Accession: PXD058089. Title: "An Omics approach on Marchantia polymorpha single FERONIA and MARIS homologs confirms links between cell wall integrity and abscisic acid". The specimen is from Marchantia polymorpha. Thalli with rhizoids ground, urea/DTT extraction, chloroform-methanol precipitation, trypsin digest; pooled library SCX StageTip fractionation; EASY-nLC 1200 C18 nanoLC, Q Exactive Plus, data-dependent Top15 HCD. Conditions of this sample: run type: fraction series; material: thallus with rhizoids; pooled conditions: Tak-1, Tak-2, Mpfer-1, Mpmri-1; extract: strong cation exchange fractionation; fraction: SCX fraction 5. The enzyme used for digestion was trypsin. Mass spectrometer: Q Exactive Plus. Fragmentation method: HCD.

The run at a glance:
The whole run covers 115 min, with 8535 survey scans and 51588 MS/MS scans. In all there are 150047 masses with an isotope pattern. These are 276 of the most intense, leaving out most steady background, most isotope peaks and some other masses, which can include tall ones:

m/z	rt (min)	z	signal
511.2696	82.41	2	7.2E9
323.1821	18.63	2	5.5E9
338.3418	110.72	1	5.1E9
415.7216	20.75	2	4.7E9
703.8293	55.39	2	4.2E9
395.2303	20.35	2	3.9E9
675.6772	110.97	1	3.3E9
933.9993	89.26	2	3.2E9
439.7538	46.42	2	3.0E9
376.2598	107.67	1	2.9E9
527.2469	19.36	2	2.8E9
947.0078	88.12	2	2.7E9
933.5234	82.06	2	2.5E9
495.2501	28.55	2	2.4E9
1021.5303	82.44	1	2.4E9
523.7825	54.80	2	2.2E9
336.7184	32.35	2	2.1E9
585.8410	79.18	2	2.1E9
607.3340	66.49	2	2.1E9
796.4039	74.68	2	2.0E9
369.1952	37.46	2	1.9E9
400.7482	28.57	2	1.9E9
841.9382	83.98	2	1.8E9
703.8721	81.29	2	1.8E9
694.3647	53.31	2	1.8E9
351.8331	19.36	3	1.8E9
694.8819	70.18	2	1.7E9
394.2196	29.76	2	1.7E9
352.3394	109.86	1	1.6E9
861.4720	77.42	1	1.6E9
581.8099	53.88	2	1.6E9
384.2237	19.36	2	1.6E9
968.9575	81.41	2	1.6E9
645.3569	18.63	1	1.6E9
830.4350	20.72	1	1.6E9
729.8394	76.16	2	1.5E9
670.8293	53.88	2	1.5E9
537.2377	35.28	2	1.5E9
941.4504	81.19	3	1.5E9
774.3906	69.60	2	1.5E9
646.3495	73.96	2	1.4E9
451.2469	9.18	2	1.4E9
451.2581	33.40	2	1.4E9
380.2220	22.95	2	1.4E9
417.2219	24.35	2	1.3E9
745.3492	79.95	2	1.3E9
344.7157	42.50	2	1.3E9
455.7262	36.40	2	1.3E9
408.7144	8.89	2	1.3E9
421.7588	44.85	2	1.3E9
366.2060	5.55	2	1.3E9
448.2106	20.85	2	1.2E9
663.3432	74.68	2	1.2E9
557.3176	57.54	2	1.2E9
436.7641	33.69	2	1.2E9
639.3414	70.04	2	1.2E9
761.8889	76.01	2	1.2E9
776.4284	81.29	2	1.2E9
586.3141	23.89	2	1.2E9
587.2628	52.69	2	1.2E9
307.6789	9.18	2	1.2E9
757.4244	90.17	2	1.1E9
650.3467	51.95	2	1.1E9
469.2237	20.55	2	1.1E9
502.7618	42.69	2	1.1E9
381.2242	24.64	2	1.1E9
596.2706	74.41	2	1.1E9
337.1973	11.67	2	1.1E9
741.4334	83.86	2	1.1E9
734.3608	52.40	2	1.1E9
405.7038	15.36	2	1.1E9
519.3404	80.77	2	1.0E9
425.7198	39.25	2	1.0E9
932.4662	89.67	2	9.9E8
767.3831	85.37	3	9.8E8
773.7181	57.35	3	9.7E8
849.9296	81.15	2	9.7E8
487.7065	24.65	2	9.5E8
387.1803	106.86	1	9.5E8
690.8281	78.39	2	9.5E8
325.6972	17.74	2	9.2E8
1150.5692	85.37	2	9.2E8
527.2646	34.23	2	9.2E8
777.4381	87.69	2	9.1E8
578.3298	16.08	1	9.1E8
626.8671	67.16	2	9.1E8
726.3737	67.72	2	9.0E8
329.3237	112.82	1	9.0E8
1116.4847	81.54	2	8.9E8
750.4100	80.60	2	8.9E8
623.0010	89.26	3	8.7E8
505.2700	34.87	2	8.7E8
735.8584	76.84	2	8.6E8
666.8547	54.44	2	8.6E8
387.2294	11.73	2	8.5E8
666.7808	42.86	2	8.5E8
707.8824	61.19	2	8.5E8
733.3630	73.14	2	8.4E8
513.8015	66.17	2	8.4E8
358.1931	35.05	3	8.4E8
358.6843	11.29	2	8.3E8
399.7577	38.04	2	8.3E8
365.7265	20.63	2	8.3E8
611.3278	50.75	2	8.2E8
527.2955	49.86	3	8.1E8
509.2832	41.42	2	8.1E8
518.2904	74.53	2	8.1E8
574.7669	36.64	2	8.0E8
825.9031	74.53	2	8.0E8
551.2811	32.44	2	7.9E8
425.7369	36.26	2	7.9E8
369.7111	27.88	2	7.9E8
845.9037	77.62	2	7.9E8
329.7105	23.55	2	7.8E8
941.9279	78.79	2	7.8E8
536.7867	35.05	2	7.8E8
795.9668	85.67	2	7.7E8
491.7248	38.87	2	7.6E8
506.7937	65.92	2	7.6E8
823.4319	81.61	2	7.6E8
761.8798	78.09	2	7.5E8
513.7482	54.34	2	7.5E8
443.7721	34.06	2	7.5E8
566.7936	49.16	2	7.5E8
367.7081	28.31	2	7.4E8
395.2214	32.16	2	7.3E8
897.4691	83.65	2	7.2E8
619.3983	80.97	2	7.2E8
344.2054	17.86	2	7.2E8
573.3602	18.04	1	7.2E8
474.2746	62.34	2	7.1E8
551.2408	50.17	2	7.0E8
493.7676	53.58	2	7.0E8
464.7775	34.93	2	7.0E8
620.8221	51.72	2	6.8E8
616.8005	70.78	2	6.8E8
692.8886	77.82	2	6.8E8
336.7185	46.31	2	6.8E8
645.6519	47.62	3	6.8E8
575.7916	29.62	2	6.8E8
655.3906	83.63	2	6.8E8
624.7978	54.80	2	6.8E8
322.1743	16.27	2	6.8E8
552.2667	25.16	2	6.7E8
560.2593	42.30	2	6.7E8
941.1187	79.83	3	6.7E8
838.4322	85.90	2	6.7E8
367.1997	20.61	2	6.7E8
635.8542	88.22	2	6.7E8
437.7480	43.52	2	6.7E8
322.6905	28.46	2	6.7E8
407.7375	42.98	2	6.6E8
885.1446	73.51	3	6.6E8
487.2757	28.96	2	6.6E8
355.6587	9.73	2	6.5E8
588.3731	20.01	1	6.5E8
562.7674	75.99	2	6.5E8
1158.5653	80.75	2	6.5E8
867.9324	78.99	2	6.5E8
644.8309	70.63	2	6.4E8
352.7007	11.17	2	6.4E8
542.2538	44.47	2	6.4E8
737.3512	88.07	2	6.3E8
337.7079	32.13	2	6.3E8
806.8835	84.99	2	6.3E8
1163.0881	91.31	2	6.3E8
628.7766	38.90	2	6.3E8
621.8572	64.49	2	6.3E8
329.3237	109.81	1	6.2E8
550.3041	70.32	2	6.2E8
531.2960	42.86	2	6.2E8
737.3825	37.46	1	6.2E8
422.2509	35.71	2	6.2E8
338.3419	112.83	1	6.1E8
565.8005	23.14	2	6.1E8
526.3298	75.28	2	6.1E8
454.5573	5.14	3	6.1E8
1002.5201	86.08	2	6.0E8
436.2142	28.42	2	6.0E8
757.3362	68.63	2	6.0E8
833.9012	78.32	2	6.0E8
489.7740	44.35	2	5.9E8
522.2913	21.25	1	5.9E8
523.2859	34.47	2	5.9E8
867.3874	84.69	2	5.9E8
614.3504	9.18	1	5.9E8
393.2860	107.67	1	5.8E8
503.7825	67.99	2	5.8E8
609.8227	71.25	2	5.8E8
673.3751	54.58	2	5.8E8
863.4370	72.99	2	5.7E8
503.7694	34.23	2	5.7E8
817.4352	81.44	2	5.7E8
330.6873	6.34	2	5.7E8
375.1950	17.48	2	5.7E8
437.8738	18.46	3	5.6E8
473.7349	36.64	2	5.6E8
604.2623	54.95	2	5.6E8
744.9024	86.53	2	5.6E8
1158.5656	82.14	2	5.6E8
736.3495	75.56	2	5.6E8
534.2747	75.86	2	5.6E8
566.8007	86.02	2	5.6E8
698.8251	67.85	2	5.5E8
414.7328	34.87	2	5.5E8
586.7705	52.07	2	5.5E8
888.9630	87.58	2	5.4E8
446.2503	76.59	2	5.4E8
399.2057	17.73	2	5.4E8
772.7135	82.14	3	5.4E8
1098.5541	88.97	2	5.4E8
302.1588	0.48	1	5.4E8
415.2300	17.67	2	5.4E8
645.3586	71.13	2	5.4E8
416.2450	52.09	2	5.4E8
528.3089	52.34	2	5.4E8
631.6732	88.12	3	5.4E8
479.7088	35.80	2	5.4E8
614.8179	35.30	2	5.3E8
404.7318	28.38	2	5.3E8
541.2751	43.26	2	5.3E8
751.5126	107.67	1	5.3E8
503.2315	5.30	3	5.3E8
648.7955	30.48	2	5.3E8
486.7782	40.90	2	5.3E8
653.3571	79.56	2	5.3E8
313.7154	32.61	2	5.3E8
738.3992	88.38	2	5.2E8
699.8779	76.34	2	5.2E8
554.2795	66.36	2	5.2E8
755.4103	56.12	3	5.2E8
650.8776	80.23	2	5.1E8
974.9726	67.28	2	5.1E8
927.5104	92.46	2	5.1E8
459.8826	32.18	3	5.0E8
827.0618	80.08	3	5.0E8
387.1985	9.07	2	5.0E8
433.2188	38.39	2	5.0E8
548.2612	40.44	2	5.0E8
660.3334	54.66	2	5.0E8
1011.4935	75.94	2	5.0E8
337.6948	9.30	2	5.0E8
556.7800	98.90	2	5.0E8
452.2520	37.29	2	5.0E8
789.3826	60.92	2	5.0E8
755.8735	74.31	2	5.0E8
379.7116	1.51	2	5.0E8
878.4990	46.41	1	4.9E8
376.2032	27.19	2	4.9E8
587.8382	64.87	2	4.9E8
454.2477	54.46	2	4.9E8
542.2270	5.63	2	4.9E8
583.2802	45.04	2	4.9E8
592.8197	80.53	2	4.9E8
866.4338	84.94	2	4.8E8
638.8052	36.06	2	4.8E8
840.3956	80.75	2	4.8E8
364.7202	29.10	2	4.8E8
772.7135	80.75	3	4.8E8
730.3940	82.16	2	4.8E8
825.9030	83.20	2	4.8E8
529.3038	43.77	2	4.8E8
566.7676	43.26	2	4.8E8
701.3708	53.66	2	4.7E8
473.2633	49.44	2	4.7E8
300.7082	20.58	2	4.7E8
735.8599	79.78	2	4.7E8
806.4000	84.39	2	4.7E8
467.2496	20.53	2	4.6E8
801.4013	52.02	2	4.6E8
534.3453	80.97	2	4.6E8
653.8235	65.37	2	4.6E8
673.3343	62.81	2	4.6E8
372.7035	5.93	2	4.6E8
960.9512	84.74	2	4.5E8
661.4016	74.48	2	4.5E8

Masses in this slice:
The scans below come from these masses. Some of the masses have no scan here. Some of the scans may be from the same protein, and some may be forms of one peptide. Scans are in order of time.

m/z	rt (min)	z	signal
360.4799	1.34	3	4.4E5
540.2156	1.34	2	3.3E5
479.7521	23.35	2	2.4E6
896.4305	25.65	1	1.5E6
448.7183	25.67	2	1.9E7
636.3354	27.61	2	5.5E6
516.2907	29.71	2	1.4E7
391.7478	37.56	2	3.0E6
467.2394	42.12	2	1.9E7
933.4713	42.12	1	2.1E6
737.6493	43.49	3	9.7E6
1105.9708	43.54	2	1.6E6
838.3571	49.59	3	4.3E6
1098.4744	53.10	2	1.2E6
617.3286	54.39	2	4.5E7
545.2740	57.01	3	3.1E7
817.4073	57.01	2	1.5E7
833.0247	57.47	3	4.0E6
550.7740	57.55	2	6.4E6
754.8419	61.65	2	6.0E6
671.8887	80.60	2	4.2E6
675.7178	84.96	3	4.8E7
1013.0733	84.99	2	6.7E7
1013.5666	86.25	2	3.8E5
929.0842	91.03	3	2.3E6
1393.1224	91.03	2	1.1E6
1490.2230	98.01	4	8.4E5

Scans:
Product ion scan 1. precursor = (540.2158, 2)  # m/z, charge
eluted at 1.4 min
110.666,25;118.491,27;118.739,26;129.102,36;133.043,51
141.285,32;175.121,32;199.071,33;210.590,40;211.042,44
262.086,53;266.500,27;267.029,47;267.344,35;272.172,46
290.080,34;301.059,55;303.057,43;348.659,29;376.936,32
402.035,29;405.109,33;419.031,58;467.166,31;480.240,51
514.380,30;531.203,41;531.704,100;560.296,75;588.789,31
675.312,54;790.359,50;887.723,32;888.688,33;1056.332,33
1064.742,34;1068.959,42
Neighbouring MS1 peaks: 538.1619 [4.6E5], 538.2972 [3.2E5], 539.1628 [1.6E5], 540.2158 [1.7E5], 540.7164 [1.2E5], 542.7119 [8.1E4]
Identified fragments: y1 (175.121), y2 (272.172), y4 (560.296), y5 (675.312), y6 (790.359), b2 (290.080), b3 (405.109), a1 (133.043), a2 (262.086), precursor-H2O^2 (531.203), precursor-NH3^2 (531.704)
Top hit: C[Carbamidomethyl]EDDKC[Carbamidomethyl]PR
Confidence: 98%
Protein: protein-synthesizing GTPase (AXG93_891s1120, A0A176VKA8)

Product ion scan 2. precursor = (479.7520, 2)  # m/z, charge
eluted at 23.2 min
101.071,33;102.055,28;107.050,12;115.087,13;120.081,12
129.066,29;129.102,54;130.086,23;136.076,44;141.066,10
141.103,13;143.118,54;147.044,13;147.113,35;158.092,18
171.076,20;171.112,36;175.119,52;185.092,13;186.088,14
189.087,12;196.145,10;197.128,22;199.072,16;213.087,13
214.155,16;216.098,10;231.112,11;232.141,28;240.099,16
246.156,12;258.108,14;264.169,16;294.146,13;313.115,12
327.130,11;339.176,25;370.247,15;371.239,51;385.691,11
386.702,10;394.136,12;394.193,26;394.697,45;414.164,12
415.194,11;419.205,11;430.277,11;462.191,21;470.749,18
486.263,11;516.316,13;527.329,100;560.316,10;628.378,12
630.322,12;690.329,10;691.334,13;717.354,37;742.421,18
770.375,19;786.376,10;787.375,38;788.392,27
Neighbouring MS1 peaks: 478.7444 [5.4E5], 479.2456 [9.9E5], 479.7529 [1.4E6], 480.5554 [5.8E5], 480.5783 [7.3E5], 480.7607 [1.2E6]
Identified fragments: y1 (175.119), y2 (246.156), y4 (430.277), y5 (527.329), y5^2 (264.169), y6 (628.378), y7 (742.421), y1-NH3 (158.092), b2-H2O (199.072), b3-H2O (313.115), b4-H2O (414.164), a1 (102.055), a2 (189.087), precursor-H2O^2 (470.749)
Top hit: ESNTPALAR
Confidence: 99%
Protein: Phospholipid-transporting ATPase (AXG93_2278s1440, A0A176WGP7)

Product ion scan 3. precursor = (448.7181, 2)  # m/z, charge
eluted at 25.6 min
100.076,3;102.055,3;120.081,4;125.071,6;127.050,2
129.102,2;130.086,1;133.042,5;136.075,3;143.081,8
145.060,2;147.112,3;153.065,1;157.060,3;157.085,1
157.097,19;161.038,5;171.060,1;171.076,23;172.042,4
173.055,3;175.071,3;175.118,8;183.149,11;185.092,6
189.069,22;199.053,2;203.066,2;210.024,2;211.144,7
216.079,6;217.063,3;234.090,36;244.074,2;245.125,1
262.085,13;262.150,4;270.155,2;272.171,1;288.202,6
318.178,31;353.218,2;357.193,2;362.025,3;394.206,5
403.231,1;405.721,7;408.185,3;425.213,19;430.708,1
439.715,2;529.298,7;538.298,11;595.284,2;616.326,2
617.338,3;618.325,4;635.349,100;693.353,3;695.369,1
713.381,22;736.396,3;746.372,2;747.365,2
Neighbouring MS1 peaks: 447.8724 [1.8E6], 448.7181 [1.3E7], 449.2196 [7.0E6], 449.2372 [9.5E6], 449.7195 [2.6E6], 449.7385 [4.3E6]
Identified fragments: y1 (175.118), y2 (262.150), y3 (425.213), y4 (538.298), y5 (635.349), y5^2 (318.178), y6 (736.396), b2 (262.085), y2-NH3 (245.125), y3-NH3 (408.185), y5-H2O (617.338), y5-NH3 (618.325), b2-H2O (244.074), a1 (133.042), a2 (234.090), precursor-H2O^2 (439.715), int PI-CO (183.149), int PI (211.144), immonium Y (136.075)
Top hit: C[Carbamidomethyl]TPIYSR
Confidence: 99%
Protein: protein-synthesizing GTPase (AXG93_891s1120, A0A176VKA8)

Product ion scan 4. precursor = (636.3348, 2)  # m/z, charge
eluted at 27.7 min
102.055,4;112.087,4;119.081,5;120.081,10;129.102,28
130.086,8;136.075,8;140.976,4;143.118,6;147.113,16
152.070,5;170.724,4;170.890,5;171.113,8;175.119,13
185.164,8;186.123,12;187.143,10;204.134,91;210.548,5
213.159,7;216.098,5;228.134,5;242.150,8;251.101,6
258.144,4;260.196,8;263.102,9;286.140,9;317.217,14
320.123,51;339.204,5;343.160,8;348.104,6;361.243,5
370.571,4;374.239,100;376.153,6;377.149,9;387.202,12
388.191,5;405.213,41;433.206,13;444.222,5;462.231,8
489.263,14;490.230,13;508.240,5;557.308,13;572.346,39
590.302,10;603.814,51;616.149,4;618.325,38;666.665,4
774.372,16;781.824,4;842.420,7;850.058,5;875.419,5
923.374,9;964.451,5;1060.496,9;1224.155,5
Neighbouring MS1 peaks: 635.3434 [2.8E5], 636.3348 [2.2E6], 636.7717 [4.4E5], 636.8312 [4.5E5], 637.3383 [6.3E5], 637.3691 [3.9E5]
Identified fragments: no assignments
Top hit: no peptide assigned

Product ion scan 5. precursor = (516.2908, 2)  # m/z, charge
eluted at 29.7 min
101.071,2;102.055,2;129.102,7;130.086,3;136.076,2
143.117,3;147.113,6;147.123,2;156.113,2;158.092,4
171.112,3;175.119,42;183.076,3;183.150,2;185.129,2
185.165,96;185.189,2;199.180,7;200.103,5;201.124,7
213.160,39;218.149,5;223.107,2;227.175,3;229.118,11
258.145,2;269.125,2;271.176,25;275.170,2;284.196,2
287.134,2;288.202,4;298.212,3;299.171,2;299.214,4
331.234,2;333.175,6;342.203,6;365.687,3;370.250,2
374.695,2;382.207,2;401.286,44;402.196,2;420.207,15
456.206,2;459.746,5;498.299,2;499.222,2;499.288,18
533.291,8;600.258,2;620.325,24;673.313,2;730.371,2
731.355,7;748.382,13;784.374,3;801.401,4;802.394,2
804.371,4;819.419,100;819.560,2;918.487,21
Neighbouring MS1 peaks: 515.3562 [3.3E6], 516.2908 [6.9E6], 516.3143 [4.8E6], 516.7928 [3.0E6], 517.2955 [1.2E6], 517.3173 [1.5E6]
Identified fragments: y1 (147.113), y3 (333.175), y4 (420.207), y5 (533.291), y6 (620.325), y7 (748.382), y7^2 (374.695), y8 (819.419), y9 (918.487), y9^2 (459.746), b2 (213.160), b3 (284.196), b5 (499.288), y1-H2O (129.102), y1-NH3 (130.086), y2-H2O (258.145), y4-H2O (402.196), y7-H2O (730.371), y7-NH3 (731.355), y7-H2O^2 (365.687), y8-H2O (801.401), y8-NH3 (802.394), a2 (185.165), int VA-CO (143.117), int VA (171.112), int AQ (200.103), int SL (201.124), int AQS-H2O (269.125), int AQS (287.134), int VAQ (299.171), immonium Q (101.071), immonium E (102.055)
Top hit: IVAQSLSGEK
Confidence: 99%
Protein: Chromophore lyase CRL, chloroplastic (AXG93_1712s1180, A0A176VYS9)

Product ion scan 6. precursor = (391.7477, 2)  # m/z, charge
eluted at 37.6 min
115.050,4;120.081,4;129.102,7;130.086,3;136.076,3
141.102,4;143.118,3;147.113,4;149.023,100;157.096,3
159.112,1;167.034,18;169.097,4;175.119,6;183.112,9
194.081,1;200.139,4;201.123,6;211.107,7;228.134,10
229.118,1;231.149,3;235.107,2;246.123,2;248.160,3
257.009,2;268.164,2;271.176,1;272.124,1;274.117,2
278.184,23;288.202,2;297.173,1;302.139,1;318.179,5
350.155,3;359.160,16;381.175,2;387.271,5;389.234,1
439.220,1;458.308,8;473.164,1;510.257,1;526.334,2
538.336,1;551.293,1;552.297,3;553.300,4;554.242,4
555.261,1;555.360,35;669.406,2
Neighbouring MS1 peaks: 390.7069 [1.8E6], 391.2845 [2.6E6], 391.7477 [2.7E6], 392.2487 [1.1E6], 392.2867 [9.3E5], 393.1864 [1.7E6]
Identified fragments: y1 (175.119), y2 (288.202), y3 (387.271), y4 (458.308), y5 (555.360), y5^2 (278.184), y6 (669.406), b2 (228.134), y2-NH3 (271.176), y5-NH3 (538.336), b2-NH3 (211.107), a2 (200.139), int PAV (268.164)
Top hit: LNPAVIR
Confidence: 95%
Protein: Eukaryotic translation initiation factor 3 subunit G (AXG93_131s1360, A0A176W2J8)

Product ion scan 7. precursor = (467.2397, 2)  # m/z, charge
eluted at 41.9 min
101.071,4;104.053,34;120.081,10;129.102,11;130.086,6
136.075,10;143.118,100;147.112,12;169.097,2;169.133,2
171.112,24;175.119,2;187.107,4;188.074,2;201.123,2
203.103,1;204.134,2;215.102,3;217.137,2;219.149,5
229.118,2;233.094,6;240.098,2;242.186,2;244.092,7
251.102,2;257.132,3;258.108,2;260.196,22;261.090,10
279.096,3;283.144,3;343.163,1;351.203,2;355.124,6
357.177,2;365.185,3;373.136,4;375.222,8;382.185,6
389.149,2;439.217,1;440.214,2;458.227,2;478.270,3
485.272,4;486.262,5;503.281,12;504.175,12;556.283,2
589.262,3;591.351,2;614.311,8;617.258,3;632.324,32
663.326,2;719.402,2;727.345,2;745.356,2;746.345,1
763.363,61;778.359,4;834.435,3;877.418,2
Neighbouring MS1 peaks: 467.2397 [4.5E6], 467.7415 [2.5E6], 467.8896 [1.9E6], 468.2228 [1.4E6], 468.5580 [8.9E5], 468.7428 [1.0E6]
Identified fragments: y1 (147.112), y2 (260.196), y3 (375.222), y4 (503.281), y5 (632.324), y6 (763.363), y6^2 (382.185), b2 (171.112), y1-H2O (129.102), y1-NH3 (130.086), y2-H2O (242.186), y4-H2O (485.272), y5-H2O (614.311), y6-H2O (745.356), a2 (143.118), int DL-CO (201.123), int DL (229.118), int ME-CO (233.094), int EQ-H2O (240.098), int QD (244.092), int EQ (258.108), int ME (261.090), int EQD-H2O (355.124), int QDL (357.177), int EQD (373.136), int MEQ (389.149), int MEQD (504.175), immonium Q (101.071), immonium M (104.053)
Top hit: GLMEQDLK
Confidence: 99%
Protein: protein-synthesizing GTPase (AXG93_891s1120, A0A176VKA8)

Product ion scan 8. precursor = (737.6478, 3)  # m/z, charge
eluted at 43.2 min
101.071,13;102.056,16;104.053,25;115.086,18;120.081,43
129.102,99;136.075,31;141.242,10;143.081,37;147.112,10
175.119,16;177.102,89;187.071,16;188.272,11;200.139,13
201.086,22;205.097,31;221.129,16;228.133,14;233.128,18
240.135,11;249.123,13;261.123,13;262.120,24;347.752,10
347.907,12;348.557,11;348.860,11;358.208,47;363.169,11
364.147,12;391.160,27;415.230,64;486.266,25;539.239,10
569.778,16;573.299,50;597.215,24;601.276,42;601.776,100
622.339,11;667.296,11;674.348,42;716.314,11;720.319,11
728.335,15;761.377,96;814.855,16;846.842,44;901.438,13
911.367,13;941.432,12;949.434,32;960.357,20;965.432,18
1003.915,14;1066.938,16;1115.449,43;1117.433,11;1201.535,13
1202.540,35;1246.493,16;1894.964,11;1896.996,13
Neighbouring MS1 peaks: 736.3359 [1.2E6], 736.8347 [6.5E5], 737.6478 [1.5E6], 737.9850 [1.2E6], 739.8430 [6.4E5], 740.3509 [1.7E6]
Identified fragments: y1 (147.112), y4 (358.208), y5 (415.230), y6 (486.266), y7 (573.299), y8 (674.348), y9 (761.377), y11 (965.432), y18^2 (846.842), y21^2 (1003.915), b2 (205.097), b3 (262.120), b4 (391.160), b11 (1115.449), b12 (1246.493), y1-H2O (129.102), y11-CH4SO (901.438), a2 (177.102), precursor-CH4SO^3 (716.314), int GE (187.071), int PPGDDD (597.215), immonium E (102.056), immonium M (104.053), immonium F (120.081)
Top hit: GFGEKPPGDDDMGM[Oxidation]STSAGPGGK
Confidence: 85%
Next best: GFGEKPPGDDDM[Oxidation]GMSTSAGPGGK - 15%
Same sequence; the site is what is uncertain.
Protein: a variant or close relative of Eukaryotic translation initiation factor 3 subunit G (AXG93_131s1360, A0A176W2J8)

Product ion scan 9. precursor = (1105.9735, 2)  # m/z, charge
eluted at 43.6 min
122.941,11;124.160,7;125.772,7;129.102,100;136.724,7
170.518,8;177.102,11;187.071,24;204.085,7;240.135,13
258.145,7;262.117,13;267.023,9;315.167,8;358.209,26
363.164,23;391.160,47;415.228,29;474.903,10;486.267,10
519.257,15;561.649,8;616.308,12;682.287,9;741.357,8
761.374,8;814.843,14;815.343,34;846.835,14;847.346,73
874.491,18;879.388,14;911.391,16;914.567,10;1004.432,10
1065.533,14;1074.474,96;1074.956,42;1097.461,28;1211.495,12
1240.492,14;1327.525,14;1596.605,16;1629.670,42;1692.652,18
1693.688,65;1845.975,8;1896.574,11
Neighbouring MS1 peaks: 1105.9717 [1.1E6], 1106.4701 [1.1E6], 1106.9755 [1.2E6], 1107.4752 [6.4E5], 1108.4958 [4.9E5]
Identified fragments: y4 (358.209), y5 (415.228), y6 (486.267), y9 (761.374), y13 (1211.495), y18 (1692.652), y18^2 (846.835), b3 (262.117), b4 (391.160), b5 (519.257), b6 (616.308), y1-H2O (129.102), y18-CH4SO^2 (814.843), a2 (177.102), a4 (363.164), precursor-NH3^2 (1097.461), int GEK (315.167)
Top hit: GFGEKPPGDDDM[Oxidation]GMSTSAGPGGK
Confidence: 45%
Next best: GFGEKPPGDDDMGM[Oxidation]STSAGPGGK - 40%
Same sequence; the site is what is uncertain.
Protein: a variant or close relative of Eukaryotic translation initiation factor 3 subunit G (AXG93_131s1360, A0A176W2J8)

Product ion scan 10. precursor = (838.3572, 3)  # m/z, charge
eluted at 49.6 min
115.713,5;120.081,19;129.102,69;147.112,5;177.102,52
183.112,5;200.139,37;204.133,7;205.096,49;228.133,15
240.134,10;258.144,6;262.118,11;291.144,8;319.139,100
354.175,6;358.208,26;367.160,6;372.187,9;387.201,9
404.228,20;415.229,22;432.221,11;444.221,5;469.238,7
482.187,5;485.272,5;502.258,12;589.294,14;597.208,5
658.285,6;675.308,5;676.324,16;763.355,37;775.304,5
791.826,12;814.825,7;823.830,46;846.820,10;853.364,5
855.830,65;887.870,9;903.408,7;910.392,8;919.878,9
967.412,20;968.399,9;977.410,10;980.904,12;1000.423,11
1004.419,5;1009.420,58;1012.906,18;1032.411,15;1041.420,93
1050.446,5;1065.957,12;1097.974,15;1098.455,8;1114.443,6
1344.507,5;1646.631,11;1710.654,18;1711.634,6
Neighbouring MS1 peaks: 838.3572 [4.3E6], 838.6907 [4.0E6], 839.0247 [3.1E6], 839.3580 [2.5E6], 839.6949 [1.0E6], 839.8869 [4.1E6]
Identified fragments: y1 (147.112), y2 (204.133), y4 (358.208), y5 (415.229), y6 (502.258), y7 (589.294), y8 (676.324), y9 (763.355), y10 (910.392), y11 (967.412), y12 (1114.443), y14 (1344.507), y18 (1710.654), y18^2 (855.830), y19^2 (919.878), y21^2 (1012.906), y22^2 (1041.420), b2 (205.096), b3 (319.139), b4 (432.221), b7 (675.308), y1-H2O (129.102), y11-CH4SO (903.408), y12-CH4SO (1050.446), y18-CH4SO^2 (823.830), y18-H2O^2 (846.820), y21-CH4SO^2 (980.904), y22-CH4SO^2 (1009.420), y22-H2O^2 (1032.411), b7-NH3 (658.285), a2 (177.102), a3 (291.144), a4 (404.228), int NI-CO (200.139), int NI (228.133), int EK-H2O (240.134), int EK (258.144), int FN (262.118), int PPGD (367.160), int GGEK (372.187), int PPGDD (482.187), immonium F (120.081)
Top hit: GFNIGGEKPPGDDDM[Oxidation]GM[Oxidation]SSSSGPGGK
Confidence: 99%
Protein: Eukaryotic translation initiation factor 3 subunit G (AXG93_131s1360, A0A176W2J8)

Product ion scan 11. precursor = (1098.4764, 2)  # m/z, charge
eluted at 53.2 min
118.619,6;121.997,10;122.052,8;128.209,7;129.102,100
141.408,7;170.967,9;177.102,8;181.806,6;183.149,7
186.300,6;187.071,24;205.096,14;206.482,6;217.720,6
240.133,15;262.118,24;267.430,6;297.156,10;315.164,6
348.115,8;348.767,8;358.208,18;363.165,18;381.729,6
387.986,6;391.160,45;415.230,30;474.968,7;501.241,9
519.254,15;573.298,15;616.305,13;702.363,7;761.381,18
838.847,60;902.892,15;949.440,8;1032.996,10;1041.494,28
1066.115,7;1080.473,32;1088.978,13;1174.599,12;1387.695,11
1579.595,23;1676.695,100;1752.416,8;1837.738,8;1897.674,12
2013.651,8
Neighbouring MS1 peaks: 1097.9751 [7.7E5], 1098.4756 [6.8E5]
Identified fragments: y4 (358.208), y5 (415.230), y7 (573.298), y9 (761.381), y11 (949.440), y12 (1080.473), y18 (1676.695), y18^2 (838.847), y19^2 (902.892), b2 (205.096), b3 (262.118), b4 (391.160), b5 (519.254), b6 (616.305), b19 (1837.738), y1-H2O (129.102), b5-H2O (501.241), a2 (177.102), a4 (363.165), precursor-H2O^2 (1088.978), int GE (187.071), int GEK-H2O (297.156), int GEK (315.164)
Top hit: GFGEKPPGDDDMGMSTSAGPGGK with an M+1 precursor
Confidence: 99%
Protein: a variant or close relative of Eukaryotic translation initiation factor 3 subunit G (AXG93_131s1360, A0A176W2J8)

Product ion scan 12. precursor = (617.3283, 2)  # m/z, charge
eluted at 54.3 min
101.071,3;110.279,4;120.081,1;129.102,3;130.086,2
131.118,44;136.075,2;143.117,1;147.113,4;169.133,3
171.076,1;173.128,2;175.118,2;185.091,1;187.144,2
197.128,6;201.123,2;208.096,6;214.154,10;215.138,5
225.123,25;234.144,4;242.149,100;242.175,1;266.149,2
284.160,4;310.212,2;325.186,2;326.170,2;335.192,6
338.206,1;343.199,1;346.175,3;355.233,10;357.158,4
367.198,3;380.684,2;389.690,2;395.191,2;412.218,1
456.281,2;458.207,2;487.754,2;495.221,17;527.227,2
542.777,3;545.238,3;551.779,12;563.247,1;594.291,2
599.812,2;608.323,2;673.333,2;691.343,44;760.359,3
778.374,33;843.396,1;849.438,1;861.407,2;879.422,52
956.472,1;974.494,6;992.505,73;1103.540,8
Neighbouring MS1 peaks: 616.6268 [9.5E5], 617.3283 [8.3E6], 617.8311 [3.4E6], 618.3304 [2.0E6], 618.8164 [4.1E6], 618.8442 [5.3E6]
Identified fragments: y1 (147.113), y2 (234.144), y3 (335.192), y4 (495.221), y5 (594.291), y6 (691.343), y6^2 (346.175), y7 (778.374), y7^2 (389.690), y8 (879.422), y9 (992.505), b2 (242.149), b3 (355.233), b4 (456.281), y1-H2O (129.102), y1-NH3 (130.086), y6-H2O (673.333), y7-H2O (760.359), y7-H2O^2 (380.684), y8-H2O (861.407), y9-H2O (974.494), y9-H2O^2 (487.754), y10-NH3 (1103.540), y10-H2O^2 (551.779), b2-NH3 (225.123), b3-NH3 (338.206), a2 (214.154), precursor-H2O^2 (608.323), int PV-CO (169.133), int SP (185.091), int LT-CO (187.144), int PV (197.128), int LT (215.138), int SPV-H2O (266.149), int SPV (284.160), int QLT-H2O (325.186), int QLT (343.199), int PVC[Carbamidomethyl] (357.158), int PVC[Carbamidomethyl]T (458.207), int PVC[Carbamidomethyl]TS (545.238), immonium Q (101.071)
Top hit: LQLTSPVC[Carbamidomethyl]TSK
Confidence: 99%
Protein: protein-synthesizing GTPase (AXG93_891s1120, A0A176VKA8)

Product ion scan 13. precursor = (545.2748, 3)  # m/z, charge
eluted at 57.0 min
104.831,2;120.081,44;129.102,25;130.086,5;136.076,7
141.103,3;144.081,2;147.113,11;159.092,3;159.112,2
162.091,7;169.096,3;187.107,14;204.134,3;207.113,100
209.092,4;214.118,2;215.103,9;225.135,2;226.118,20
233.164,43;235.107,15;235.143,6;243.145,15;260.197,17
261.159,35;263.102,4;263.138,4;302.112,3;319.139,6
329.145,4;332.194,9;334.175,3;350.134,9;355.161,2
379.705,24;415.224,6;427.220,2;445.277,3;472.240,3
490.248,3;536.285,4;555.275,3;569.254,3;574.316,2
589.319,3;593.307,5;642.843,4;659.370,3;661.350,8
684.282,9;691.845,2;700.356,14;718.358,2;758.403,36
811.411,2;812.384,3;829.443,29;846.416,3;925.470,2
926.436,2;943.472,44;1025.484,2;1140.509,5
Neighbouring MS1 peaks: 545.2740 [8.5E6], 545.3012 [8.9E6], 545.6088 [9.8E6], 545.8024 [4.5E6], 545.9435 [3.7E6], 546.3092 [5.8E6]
Identified fragments: y1 (147.113), y2 (260.197), y4 (490.248), y5 (589.319), y6 (718.358), y8 (846.416), y9 (943.472), y9^2 (472.240), y10^2 (536.285), y11^2 (593.307), y12^2 (642.843), y13^2 (700.356), b2 (235.107), b3 (350.134), y1-H2O (129.102), y1-NH3 (130.086), y13-NH3^2 (691.845), a2 (207.113), int DV-CO (187.107), int VN (214.118), int DV (215.103), int PGA (226.118), int NK (243.145), int FD (263.102), int DVN (329.145), int PGAE (355.161), int PGAEVD (569.254), immonium F (120.081)
Top hit: SFDVNKPGAEVDDIK
Confidence: 99%
Protein: protein-synthesizing GTPase (AXG93_891s1120, A0A176VKA8)

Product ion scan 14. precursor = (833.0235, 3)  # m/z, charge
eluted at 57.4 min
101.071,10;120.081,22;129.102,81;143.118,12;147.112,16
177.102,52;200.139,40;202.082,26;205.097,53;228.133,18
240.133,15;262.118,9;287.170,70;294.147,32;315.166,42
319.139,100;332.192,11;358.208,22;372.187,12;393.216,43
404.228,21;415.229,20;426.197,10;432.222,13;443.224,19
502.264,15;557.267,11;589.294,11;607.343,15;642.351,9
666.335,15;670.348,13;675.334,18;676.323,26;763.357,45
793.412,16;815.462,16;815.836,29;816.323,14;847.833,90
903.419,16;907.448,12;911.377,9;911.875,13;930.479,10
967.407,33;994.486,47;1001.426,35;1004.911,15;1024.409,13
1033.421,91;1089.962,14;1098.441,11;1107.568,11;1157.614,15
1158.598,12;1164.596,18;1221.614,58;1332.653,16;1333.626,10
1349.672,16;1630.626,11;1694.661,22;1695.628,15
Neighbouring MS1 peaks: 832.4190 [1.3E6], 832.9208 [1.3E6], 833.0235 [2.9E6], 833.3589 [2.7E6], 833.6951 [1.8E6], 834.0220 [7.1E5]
Compared with scan 10, this peptide measures about 16.00 Da lighter. Recurring here: scan 10's y1, y4, y5, y6, y7, y8, y9 and y11. Moved by the same mass, divided by the ion's charge: that scan's y12 to 1098.441, y18 to 1694.661, y18^2 to 847.833, y19^2 to 911.875, y21^2 to 1004.911.
Identified fragments: y1 (147.112), y4 (358.208), y5 (415.229), y6 (502.264), y7 (589.294), y8 (676.323), y9 (763.357), y11 (967.407), y12 (1098.441), y18 (1694.661), y18^2 (847.833), y19^2 (911.875), y21^2 (1004.911), y22^2 (1033.421), y23^2 (1089.962), b2 (205.097), b3 (319.139), b4 (432.222), b18^2 (911.377), y1-H2O (129.102), y11-CH4SO (903.419), y18-CH4SO^2 (815.836), y22-CH4SO^2 (1001.426), y22-H2O^2 (1024.409), a2 (177.102), a4 (404.228), int NI-CO (200.139), int NI (228.133), int FN (262.118), int GEK (315.166), int GGEK (372.187), immonium F (120.081)
Top hit: GFNIGGEKPPGDDDMGM[Oxidation]SSSSGPGGK
Confidence: 95%
Protein: Eukaryotic translation initiation factor 3 subunit G (AXG93_131s1360, A0A176W2J8)

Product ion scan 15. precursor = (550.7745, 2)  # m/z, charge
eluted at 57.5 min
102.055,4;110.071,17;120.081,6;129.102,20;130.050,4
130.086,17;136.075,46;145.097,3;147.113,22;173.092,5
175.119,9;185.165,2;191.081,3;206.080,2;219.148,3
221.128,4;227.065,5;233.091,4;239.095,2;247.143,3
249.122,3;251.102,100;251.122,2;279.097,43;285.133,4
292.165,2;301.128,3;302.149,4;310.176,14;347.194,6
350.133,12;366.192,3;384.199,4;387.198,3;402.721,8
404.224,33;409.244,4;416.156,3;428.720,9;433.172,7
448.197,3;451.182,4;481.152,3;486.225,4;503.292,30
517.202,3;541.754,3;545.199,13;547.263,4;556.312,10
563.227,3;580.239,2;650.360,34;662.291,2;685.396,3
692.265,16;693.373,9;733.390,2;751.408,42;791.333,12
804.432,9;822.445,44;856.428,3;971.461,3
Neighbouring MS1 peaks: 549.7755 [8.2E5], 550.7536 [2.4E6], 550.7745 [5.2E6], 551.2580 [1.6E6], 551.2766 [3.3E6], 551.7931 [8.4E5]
Identified fragments: y1 (175.119), y4 (404.224), y5 (503.292), y6 (650.360), y7 (751.408), y8 (822.445), b2 (279.097), b3 (350.133), b4 (451.182), y4-NH3 (387.198), y8-H2O (804.432), y8-H2O^2 (402.721), b4-H2O (433.172), b5-H2O (580.239), a2 (251.102), int AT-CO (145.097), int AT (173.092), int FV-CO (219.148), int TF-CO (221.128), int FV (247.143), int TF (249.122), immonium F (120.081), immonium Y (136.075)
Top hit: DYATFVGTAR
Confidence: 99%
Protein: E2 ubiquitin-conjugating enzyme (AXG93_1162s1180, A0A176WSI8)

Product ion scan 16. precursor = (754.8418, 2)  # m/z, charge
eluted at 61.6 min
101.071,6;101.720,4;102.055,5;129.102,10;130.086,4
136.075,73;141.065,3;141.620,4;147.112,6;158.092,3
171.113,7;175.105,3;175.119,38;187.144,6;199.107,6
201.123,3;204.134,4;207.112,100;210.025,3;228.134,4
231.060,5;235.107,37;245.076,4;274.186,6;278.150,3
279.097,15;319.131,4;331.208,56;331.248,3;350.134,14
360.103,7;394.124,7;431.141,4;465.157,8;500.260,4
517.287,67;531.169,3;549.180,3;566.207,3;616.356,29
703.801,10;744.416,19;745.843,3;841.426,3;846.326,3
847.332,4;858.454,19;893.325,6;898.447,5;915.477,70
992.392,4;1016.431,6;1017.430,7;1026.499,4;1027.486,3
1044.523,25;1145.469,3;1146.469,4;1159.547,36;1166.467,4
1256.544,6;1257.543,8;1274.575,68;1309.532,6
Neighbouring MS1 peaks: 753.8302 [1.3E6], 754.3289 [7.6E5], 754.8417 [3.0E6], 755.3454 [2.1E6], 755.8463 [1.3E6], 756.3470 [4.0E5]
Identified fragments: y1 (175.119), y2 (274.186), y3 (331.208), y4 (517.287), y5 (616.356), y6 (744.416), y7 (858.454), y8 (915.477), y9 (1044.523), y10 (1159.547), y11 (1274.575), b2 (235.107), b3 (350.134), b4 (465.157), b8 (893.325), b9 (992.392), y1-NH3 (158.092), y4-NH3 (500.260), y7-NH3 (841.426), y8-NH3 (898.447), y9-NH3 (1027.486), y11-NH3 (1257.543), a2 (207.112), int QV (228.134), int DD (231.060), int DE (245.076), int YD (279.097), int DDE (360.103), int YDD (394.124), immonium Q (101.071), immonium E (102.055), immonium Y (136.075)
Top hit: AYDDEGNQVWGVR
Confidence: 99%
Protein: Chromophore lyase CRL, chloroplastic (AXG93_1712s1180, A0A176VYS9)

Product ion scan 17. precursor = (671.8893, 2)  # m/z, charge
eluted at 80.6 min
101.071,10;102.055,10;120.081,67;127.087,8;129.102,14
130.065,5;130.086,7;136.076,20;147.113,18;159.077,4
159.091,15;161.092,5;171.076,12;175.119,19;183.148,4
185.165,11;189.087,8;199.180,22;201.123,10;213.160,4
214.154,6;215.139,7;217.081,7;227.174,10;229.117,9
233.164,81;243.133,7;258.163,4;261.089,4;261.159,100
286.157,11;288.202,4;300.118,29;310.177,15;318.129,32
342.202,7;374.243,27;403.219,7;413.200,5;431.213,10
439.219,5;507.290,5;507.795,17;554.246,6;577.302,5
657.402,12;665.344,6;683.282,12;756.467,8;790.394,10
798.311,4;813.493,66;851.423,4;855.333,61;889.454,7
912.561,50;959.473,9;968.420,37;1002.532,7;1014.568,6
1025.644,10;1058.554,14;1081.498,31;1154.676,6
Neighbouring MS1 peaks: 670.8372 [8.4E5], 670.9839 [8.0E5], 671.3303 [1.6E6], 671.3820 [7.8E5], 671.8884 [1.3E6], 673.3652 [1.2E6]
Identified fragments: y1 (175.119), y2 (288.202), y5 (657.402), y6 (756.467), y7 (813.493), y8 (912.561), y9 (1025.644), y10 (1154.676), b2 (189.087), b3 (318.129), b4 (431.213), b2-H2O (171.076), b3-H2O (300.118), b4-H2O (413.200), a2 (161.092), a4 (403.219), int EIV (342.202), immonium Q (101.071), immonium E (102.055)
Top hit: TSEIVGVQQLLR
Confidence: 99%
Protein: Uncharacterized protein (AXG93_872s1140, A0A176VMH5)

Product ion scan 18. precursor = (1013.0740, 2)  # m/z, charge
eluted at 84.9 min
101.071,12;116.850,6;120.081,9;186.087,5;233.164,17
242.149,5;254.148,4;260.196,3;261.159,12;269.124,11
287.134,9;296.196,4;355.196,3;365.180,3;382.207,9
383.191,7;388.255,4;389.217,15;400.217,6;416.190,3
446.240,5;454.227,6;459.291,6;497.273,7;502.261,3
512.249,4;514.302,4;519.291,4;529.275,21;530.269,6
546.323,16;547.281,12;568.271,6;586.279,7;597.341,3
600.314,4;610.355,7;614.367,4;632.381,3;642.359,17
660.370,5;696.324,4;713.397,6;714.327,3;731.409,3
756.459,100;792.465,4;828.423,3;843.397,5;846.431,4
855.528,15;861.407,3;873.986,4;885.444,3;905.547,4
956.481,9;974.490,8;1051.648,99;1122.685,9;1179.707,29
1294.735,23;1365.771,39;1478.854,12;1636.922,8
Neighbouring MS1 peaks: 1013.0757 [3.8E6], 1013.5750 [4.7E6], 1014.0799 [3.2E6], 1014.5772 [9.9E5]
Identified fragments: y2 (260.196), y3 (388.255), y4 (459.291), y5 (546.323), y7 (756.459), y8 (855.528), y10 (1051.648), y11 (1122.685), y12 (1179.707), y13 (1294.735), y14 (1365.771), y15 (1478.854), y17 (1636.922), b2 (261.159), b3 (389.217), b4 (446.240), b5 (547.281), b6 (660.370), b7 (731.409), b8 (846.431), b10 (974.490), y18-H2O^2 (873.986), b5-H2O (529.275), b6-H2O (642.359), b7-H2O (713.397), b8-H2O (828.423), b9-H2O (885.444), b10-H2O (956.481), a2 (233.164), a5 (519.291), int QG (186.087), int IQ (242.149), int QGT-H2O (269.124), int QGT (287.134), int PVV (296.196), int IQGT (400.217), int PISAQ (497.273), int PISAQL (610.355), immonium Q (101.071), immonium F (120.081)
Top hit: FIQGTIADGAPVVPISAQLK
Confidence: 99%
Protein: protein-synthesizing GTPase (AXG93_891s1120, A0A176VKA8)

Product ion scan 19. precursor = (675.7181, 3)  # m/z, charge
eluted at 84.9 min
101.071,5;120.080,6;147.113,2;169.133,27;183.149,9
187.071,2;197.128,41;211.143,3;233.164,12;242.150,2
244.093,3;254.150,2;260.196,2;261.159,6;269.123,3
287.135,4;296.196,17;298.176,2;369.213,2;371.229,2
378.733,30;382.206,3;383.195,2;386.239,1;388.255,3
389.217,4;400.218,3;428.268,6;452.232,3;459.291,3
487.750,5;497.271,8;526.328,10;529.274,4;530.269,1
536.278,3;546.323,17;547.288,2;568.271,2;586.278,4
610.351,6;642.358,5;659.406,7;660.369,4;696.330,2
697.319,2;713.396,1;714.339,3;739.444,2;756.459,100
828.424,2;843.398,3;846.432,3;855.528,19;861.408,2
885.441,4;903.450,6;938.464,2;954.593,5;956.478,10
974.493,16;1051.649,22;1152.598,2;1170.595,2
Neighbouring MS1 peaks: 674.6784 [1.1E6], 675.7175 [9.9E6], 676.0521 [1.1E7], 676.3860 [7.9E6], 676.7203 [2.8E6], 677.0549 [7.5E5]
Same neutral mass as scan 18, in a different charge state and at about the same time. Recurring here: that scan's b10, y2, y3, y4, y5, y7, y8 and y10.
Identified fragments: y1 (147.113), y2 (260.196), y3 (388.255), y4 (459.291), y5 (546.323), y6 (659.406), y7 (756.459), y7^2 (378.733), y8 (855.528), y8^2 (428.268), y9 (954.593), y10 (1051.649), y10^2 (526.328), b2 (261.159), b3 (389.217), b5 (547.288), b6 (660.369), b8 (846.432), b9 (903.450), b10 (974.493), y3-NH3 (371.229), b5-H2O (529.274), b6-H2O (642.358), b7-H2O (713.396), b8-H2O (828.424), b9-H2O (885.441), b10-H2O (956.478), b12-H2O (1152.598), a2 (233.164), int PV-CO (169.133), int PI-CO (183.149), int AD (187.071), int PV (197.128), int PI (211.143), int IQ (242.150), int ADG (244.093), int QGT-H2O (269.123), int QGT (287.135), int PVV (296.196), int PIS (298.176), int PISA (369.213), int IQGT (400.218), int PISAQ (497.271), int PISAQL (610.351), immonium Q (101.071), immonium F (120.080)
Top hit: FIQGTIADGAPVVPISAQLK
Confidence: 99%
Protein: protein-synthesizing GTPase (AXG93_891s1120, A0A176VKA8)

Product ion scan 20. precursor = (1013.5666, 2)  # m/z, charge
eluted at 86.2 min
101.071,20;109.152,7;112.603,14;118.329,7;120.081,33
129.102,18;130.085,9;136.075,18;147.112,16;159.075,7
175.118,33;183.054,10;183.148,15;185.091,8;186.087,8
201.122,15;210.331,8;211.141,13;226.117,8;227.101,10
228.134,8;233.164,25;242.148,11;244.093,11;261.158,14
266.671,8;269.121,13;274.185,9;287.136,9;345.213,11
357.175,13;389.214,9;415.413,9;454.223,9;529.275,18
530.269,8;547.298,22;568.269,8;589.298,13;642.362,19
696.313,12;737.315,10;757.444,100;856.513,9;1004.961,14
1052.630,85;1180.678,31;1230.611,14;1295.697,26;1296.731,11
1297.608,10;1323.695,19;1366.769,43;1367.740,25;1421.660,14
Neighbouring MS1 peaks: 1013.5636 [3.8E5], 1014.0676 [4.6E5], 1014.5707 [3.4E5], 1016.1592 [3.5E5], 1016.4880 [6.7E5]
Relative to scan 18, this peptide measures about 0.99 Da heavier. The peaks in common include that scan's b2 and b3. Shifted by that mass: scan 18's y7 to 757.444, y8 to 856.513, y10 to 1052.630, y12 to 1180.678, y13 to 1295.697.
Identified fragments: y1 (147.112), y7 (757.444), y8 (856.513), y10 (1052.630), y12 (1180.678), y13 (1295.697), y14 (1366.769), b2 (261.158), b3 (389.214), b5 (547.298), y1-H2O (129.102), y1-NH3 (130.085), b5-H2O (529.275), b5-NH3 (530.269), b6-H2O (642.362), a2 (233.164), int GT (159.075), int PI-CO (183.148), int QG (186.087), int IS (201.122), int PI (211.141), int GAP (226.117), int IQ (242.148), int ADG (244.093), int IADG (357.175), immonium Q (101.071), immonium F (120.081)
Top hit: FIQGTIADGAPVVPISAQ[Deamidated]LK
Confidence: 95%
Protein: protein-synthesizing GTPase (AXG93_891s1120, A0A176VKA8)

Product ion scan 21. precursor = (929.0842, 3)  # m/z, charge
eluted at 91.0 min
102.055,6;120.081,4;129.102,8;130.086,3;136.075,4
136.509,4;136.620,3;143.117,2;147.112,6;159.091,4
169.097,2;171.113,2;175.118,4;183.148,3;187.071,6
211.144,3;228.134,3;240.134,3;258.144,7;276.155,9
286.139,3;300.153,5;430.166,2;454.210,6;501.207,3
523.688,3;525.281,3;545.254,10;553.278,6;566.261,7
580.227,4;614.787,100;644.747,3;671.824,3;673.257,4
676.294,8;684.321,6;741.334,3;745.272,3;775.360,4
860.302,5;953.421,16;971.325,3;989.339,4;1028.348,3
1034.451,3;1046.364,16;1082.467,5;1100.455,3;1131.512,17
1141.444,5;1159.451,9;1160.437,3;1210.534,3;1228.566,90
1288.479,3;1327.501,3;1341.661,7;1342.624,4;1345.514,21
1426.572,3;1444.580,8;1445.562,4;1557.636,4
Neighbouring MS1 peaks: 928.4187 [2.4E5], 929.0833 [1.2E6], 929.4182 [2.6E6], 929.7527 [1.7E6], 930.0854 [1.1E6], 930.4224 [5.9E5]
Identified fragments: y1 (147.112), y2 (276.155), y5 (545.254), y6 (676.294), y7 (775.360), y9 (1034.451), y10 (1131.512), y10^2 (566.261), y11 (1228.566), y11^2 (614.787), y12 (1341.661), b4 (430.166), b5 (501.207), b7 (745.272), b8 (860.302), b9 (989.339), b10 (1046.364), b11 (1159.451), b12 (1288.479), b13 (1345.514), b14 (1444.580), y1-H2O (129.102), y1-NH3 (130.086), y2-H2O (258.144), b9-H2O (971.325), b10-H2O (1028.348), b11-H2O (1141.444), b13-H2O (1327.501), b14-H2O (1426.572), int GI-CO (143.117), int GI (171.113), int LP-CO (183.148), int DA (187.071), int LP (211.144), int QV (228.134), int EGV (286.139), int EGI (300.153), int PPMQ (454.210), int PPMQV (553.278), int PPMQVM (684.321), immonium E (102.055), immonium W (159.091)
Top hit: WGDAADEDEGIEGVLPPMQVMGPDEK
Confidence: 98%
Protein: Eukaryotic translation initiation factor 3 subunit G (AXG93_131s1360, A0A176W2J8)

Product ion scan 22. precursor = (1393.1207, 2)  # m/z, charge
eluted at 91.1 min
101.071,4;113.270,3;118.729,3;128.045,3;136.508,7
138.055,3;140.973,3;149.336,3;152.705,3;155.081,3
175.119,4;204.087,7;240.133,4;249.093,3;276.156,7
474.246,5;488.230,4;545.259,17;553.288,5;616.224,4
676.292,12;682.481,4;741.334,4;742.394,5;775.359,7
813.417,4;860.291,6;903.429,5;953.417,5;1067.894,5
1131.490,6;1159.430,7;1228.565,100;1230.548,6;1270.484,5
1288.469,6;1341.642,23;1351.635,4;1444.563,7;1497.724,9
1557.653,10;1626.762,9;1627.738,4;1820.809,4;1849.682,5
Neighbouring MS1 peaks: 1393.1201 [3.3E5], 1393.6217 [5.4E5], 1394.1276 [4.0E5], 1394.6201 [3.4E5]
The same neutral mass as scan 21, in a different charge state and at about the same time. The peaks in common include scan 21's b14, y2, y5, y6, y7, y10, y11 and y12.
Identified fragments: y2 (276.156), y4 (488.230), y5 (545.259), y6 (676.292), y7 (775.359), y8 (903.429), y10 (1131.490), y11 (1228.565), y12 (1341.642), y14 (1497.724), y15 (1626.762), b6 (616.224), b8 (860.291), b11 (1159.430), b12 (1288.469), b14 (1444.563), b15 (1557.653), b12-H2O (1270.484), int GP (155.081), immonium Q (101.071)
Top hit: WGDAADEDEGIEGVLPPMQVMGPDEK
Confidence: 90%
Protein: Eukaryotic translation initiation factor 3 subunit G (AXG93_131s1360, A0A176W2J8)

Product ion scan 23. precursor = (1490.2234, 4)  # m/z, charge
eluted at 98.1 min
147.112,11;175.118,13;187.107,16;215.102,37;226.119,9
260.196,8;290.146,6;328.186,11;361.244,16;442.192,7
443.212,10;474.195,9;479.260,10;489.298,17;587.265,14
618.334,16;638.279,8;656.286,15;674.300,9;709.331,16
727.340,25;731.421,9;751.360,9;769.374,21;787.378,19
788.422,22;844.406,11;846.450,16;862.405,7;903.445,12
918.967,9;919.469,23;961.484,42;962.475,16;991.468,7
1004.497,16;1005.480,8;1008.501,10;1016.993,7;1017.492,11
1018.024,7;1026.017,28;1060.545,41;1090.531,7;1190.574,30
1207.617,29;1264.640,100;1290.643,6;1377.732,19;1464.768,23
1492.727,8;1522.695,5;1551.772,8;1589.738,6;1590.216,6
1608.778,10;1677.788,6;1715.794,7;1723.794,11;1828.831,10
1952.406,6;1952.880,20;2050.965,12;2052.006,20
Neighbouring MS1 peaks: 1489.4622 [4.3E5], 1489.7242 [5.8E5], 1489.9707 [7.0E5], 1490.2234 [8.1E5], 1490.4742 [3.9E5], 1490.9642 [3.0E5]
Identified fragments: no assignments
Top hit: unidentified

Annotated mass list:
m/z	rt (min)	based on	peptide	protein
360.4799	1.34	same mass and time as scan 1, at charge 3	C[Carbamidomethyl]EDDKC[Carbamidomethyl]PR	protein-synthesizing GTPase (A0A176VKA8)
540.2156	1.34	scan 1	C[Carbamidomethyl]EDDKC[Carbamidomethyl]PR	protein-synthesizing GTPase (A0A176VKA8)
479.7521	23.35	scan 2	ESNTPALAR	Phospholipid-transporting ATPase (A0A176WGP7)
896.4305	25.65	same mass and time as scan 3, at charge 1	C[Carbamidomethyl]TPIYSR	protein-synthesizing GTPase (A0A176VKA8)
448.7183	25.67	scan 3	C[Carbamidomethyl]TPIYSR	protein-synthesizing GTPase (A0A176VKA8)
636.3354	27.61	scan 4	not assigned	-
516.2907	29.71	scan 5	IVAQSLSGEK	Chromophore lyase CRL, chloroplastic (A0A176VYS9)
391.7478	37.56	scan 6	LNPAVIR	Eukaryotic translation initiation factor 3 subunit G (A0A176W2J8)
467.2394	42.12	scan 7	GLMEQDLK	protein-synthesizing GTPase (A0A176VKA8)
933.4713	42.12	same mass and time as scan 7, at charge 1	GLMEQDLK	protein-synthesizing GTPase (A0A176VKA8)
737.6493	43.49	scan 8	GFGEKPPGDDDMGM[Oxidation]STSAGPGGK (site uncertain)	a variant or close relative of Eukaryotic translation initiation factor 3 subunit G (A0A176W2J8)
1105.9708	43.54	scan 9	GFGEKPPGDDDM[Oxidation]GMSTSAGPGGK (site uncertain)	a variant or close relative of Eukaryotic translation initiation factor 3 subunit G (A0A176W2J8)
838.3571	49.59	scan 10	GFNIGGEKPPGDDDM[Oxidation]GM[Oxidation]SSSSGPGGK	Eukaryotic translation initiation factor 3 subunit G (A0A176W2J8)
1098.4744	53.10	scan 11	GFGEKPPGDDDMGMSTSAGPGGK with an M+1 precursor	a variant or close relative of Eukaryotic translation initiation factor 3 subunit G (A0A176W2J8)
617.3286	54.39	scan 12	LQLTSPVC[Carbamidomethyl]TSK	protein-synthesizing GTPase (A0A176VKA8)
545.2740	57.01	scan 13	SFDVNKPGAEVDDIK	protein-synthesizing GTPase (A0A176VKA8)
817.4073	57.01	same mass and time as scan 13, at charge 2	SFDVNKPGAEVDDIK	protein-synthesizing GTPase (A0A176VKA8)
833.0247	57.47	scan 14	GFNIGGEKPPGDDDMGM[Oxidation]SSSSGPGGK	Eukaryotic translation initiation factor 3 subunit G (A0A176W2J8)
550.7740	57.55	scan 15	DYATFVGTAR	E2 ubiquitin-conjugating enzyme (A0A176WSI8)
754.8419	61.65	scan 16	AYDDEGNQVWGVR	Chromophore lyase CRL, chloroplastic (A0A176VYS9)
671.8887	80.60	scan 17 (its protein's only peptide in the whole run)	TSEIVGVQQLLR	Uncharacterized protein (A0A176VMH5) (rests on one peptide)
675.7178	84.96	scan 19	FIQGTIADGAPVVPISAQLK	protein-synthesizing GTPase (A0A176VKA8)
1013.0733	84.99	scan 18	FIQGTIADGAPVVPISAQLK	protein-synthesizing GTPase (A0A176VKA8)
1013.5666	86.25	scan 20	FIQGTIADGAPVVPISAQ[Deamidated]LK	protein-synthesizing GTPase (A0A176VKA8)
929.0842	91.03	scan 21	WGDAADEDEGIEGVLPPMQVMGPDEK	Eukaryotic translation initiation factor 3 subunit G (A0A176W2J8)
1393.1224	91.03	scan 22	WGDAADEDEGIEGVLPPMQVMGPDEK	Eukaryotic translation initiation factor 3 subunit G (A0A176W2J8)
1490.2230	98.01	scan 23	not assigned	-

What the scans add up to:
- Scans 1, 3, 7, 12, 13, 18, 19 and 20: 6 peptides of protein-synthesizing GTPase (AXG93_891s1120, A0A176VKA8). These scans cover residues 5-12, 82-89, 202-221, 253-267, 303-309 and 419-429 of its 474 residues.
- Scans 5 and 16: 2 peptides of Chromophore lyase CRL, chloroplastic (AXG93_1712s1180, A0A176VYS9). These scans cover residues 76-85 and 241-253 of its 292 residues.
- Scans 6, 8, 9, 10, 11, 14, 21 and 22: 4 peptides of Eukaryotic translation initiation factor 3 subunit G (AXG93_131s1360, A0A176W2J8) or of its close relatives.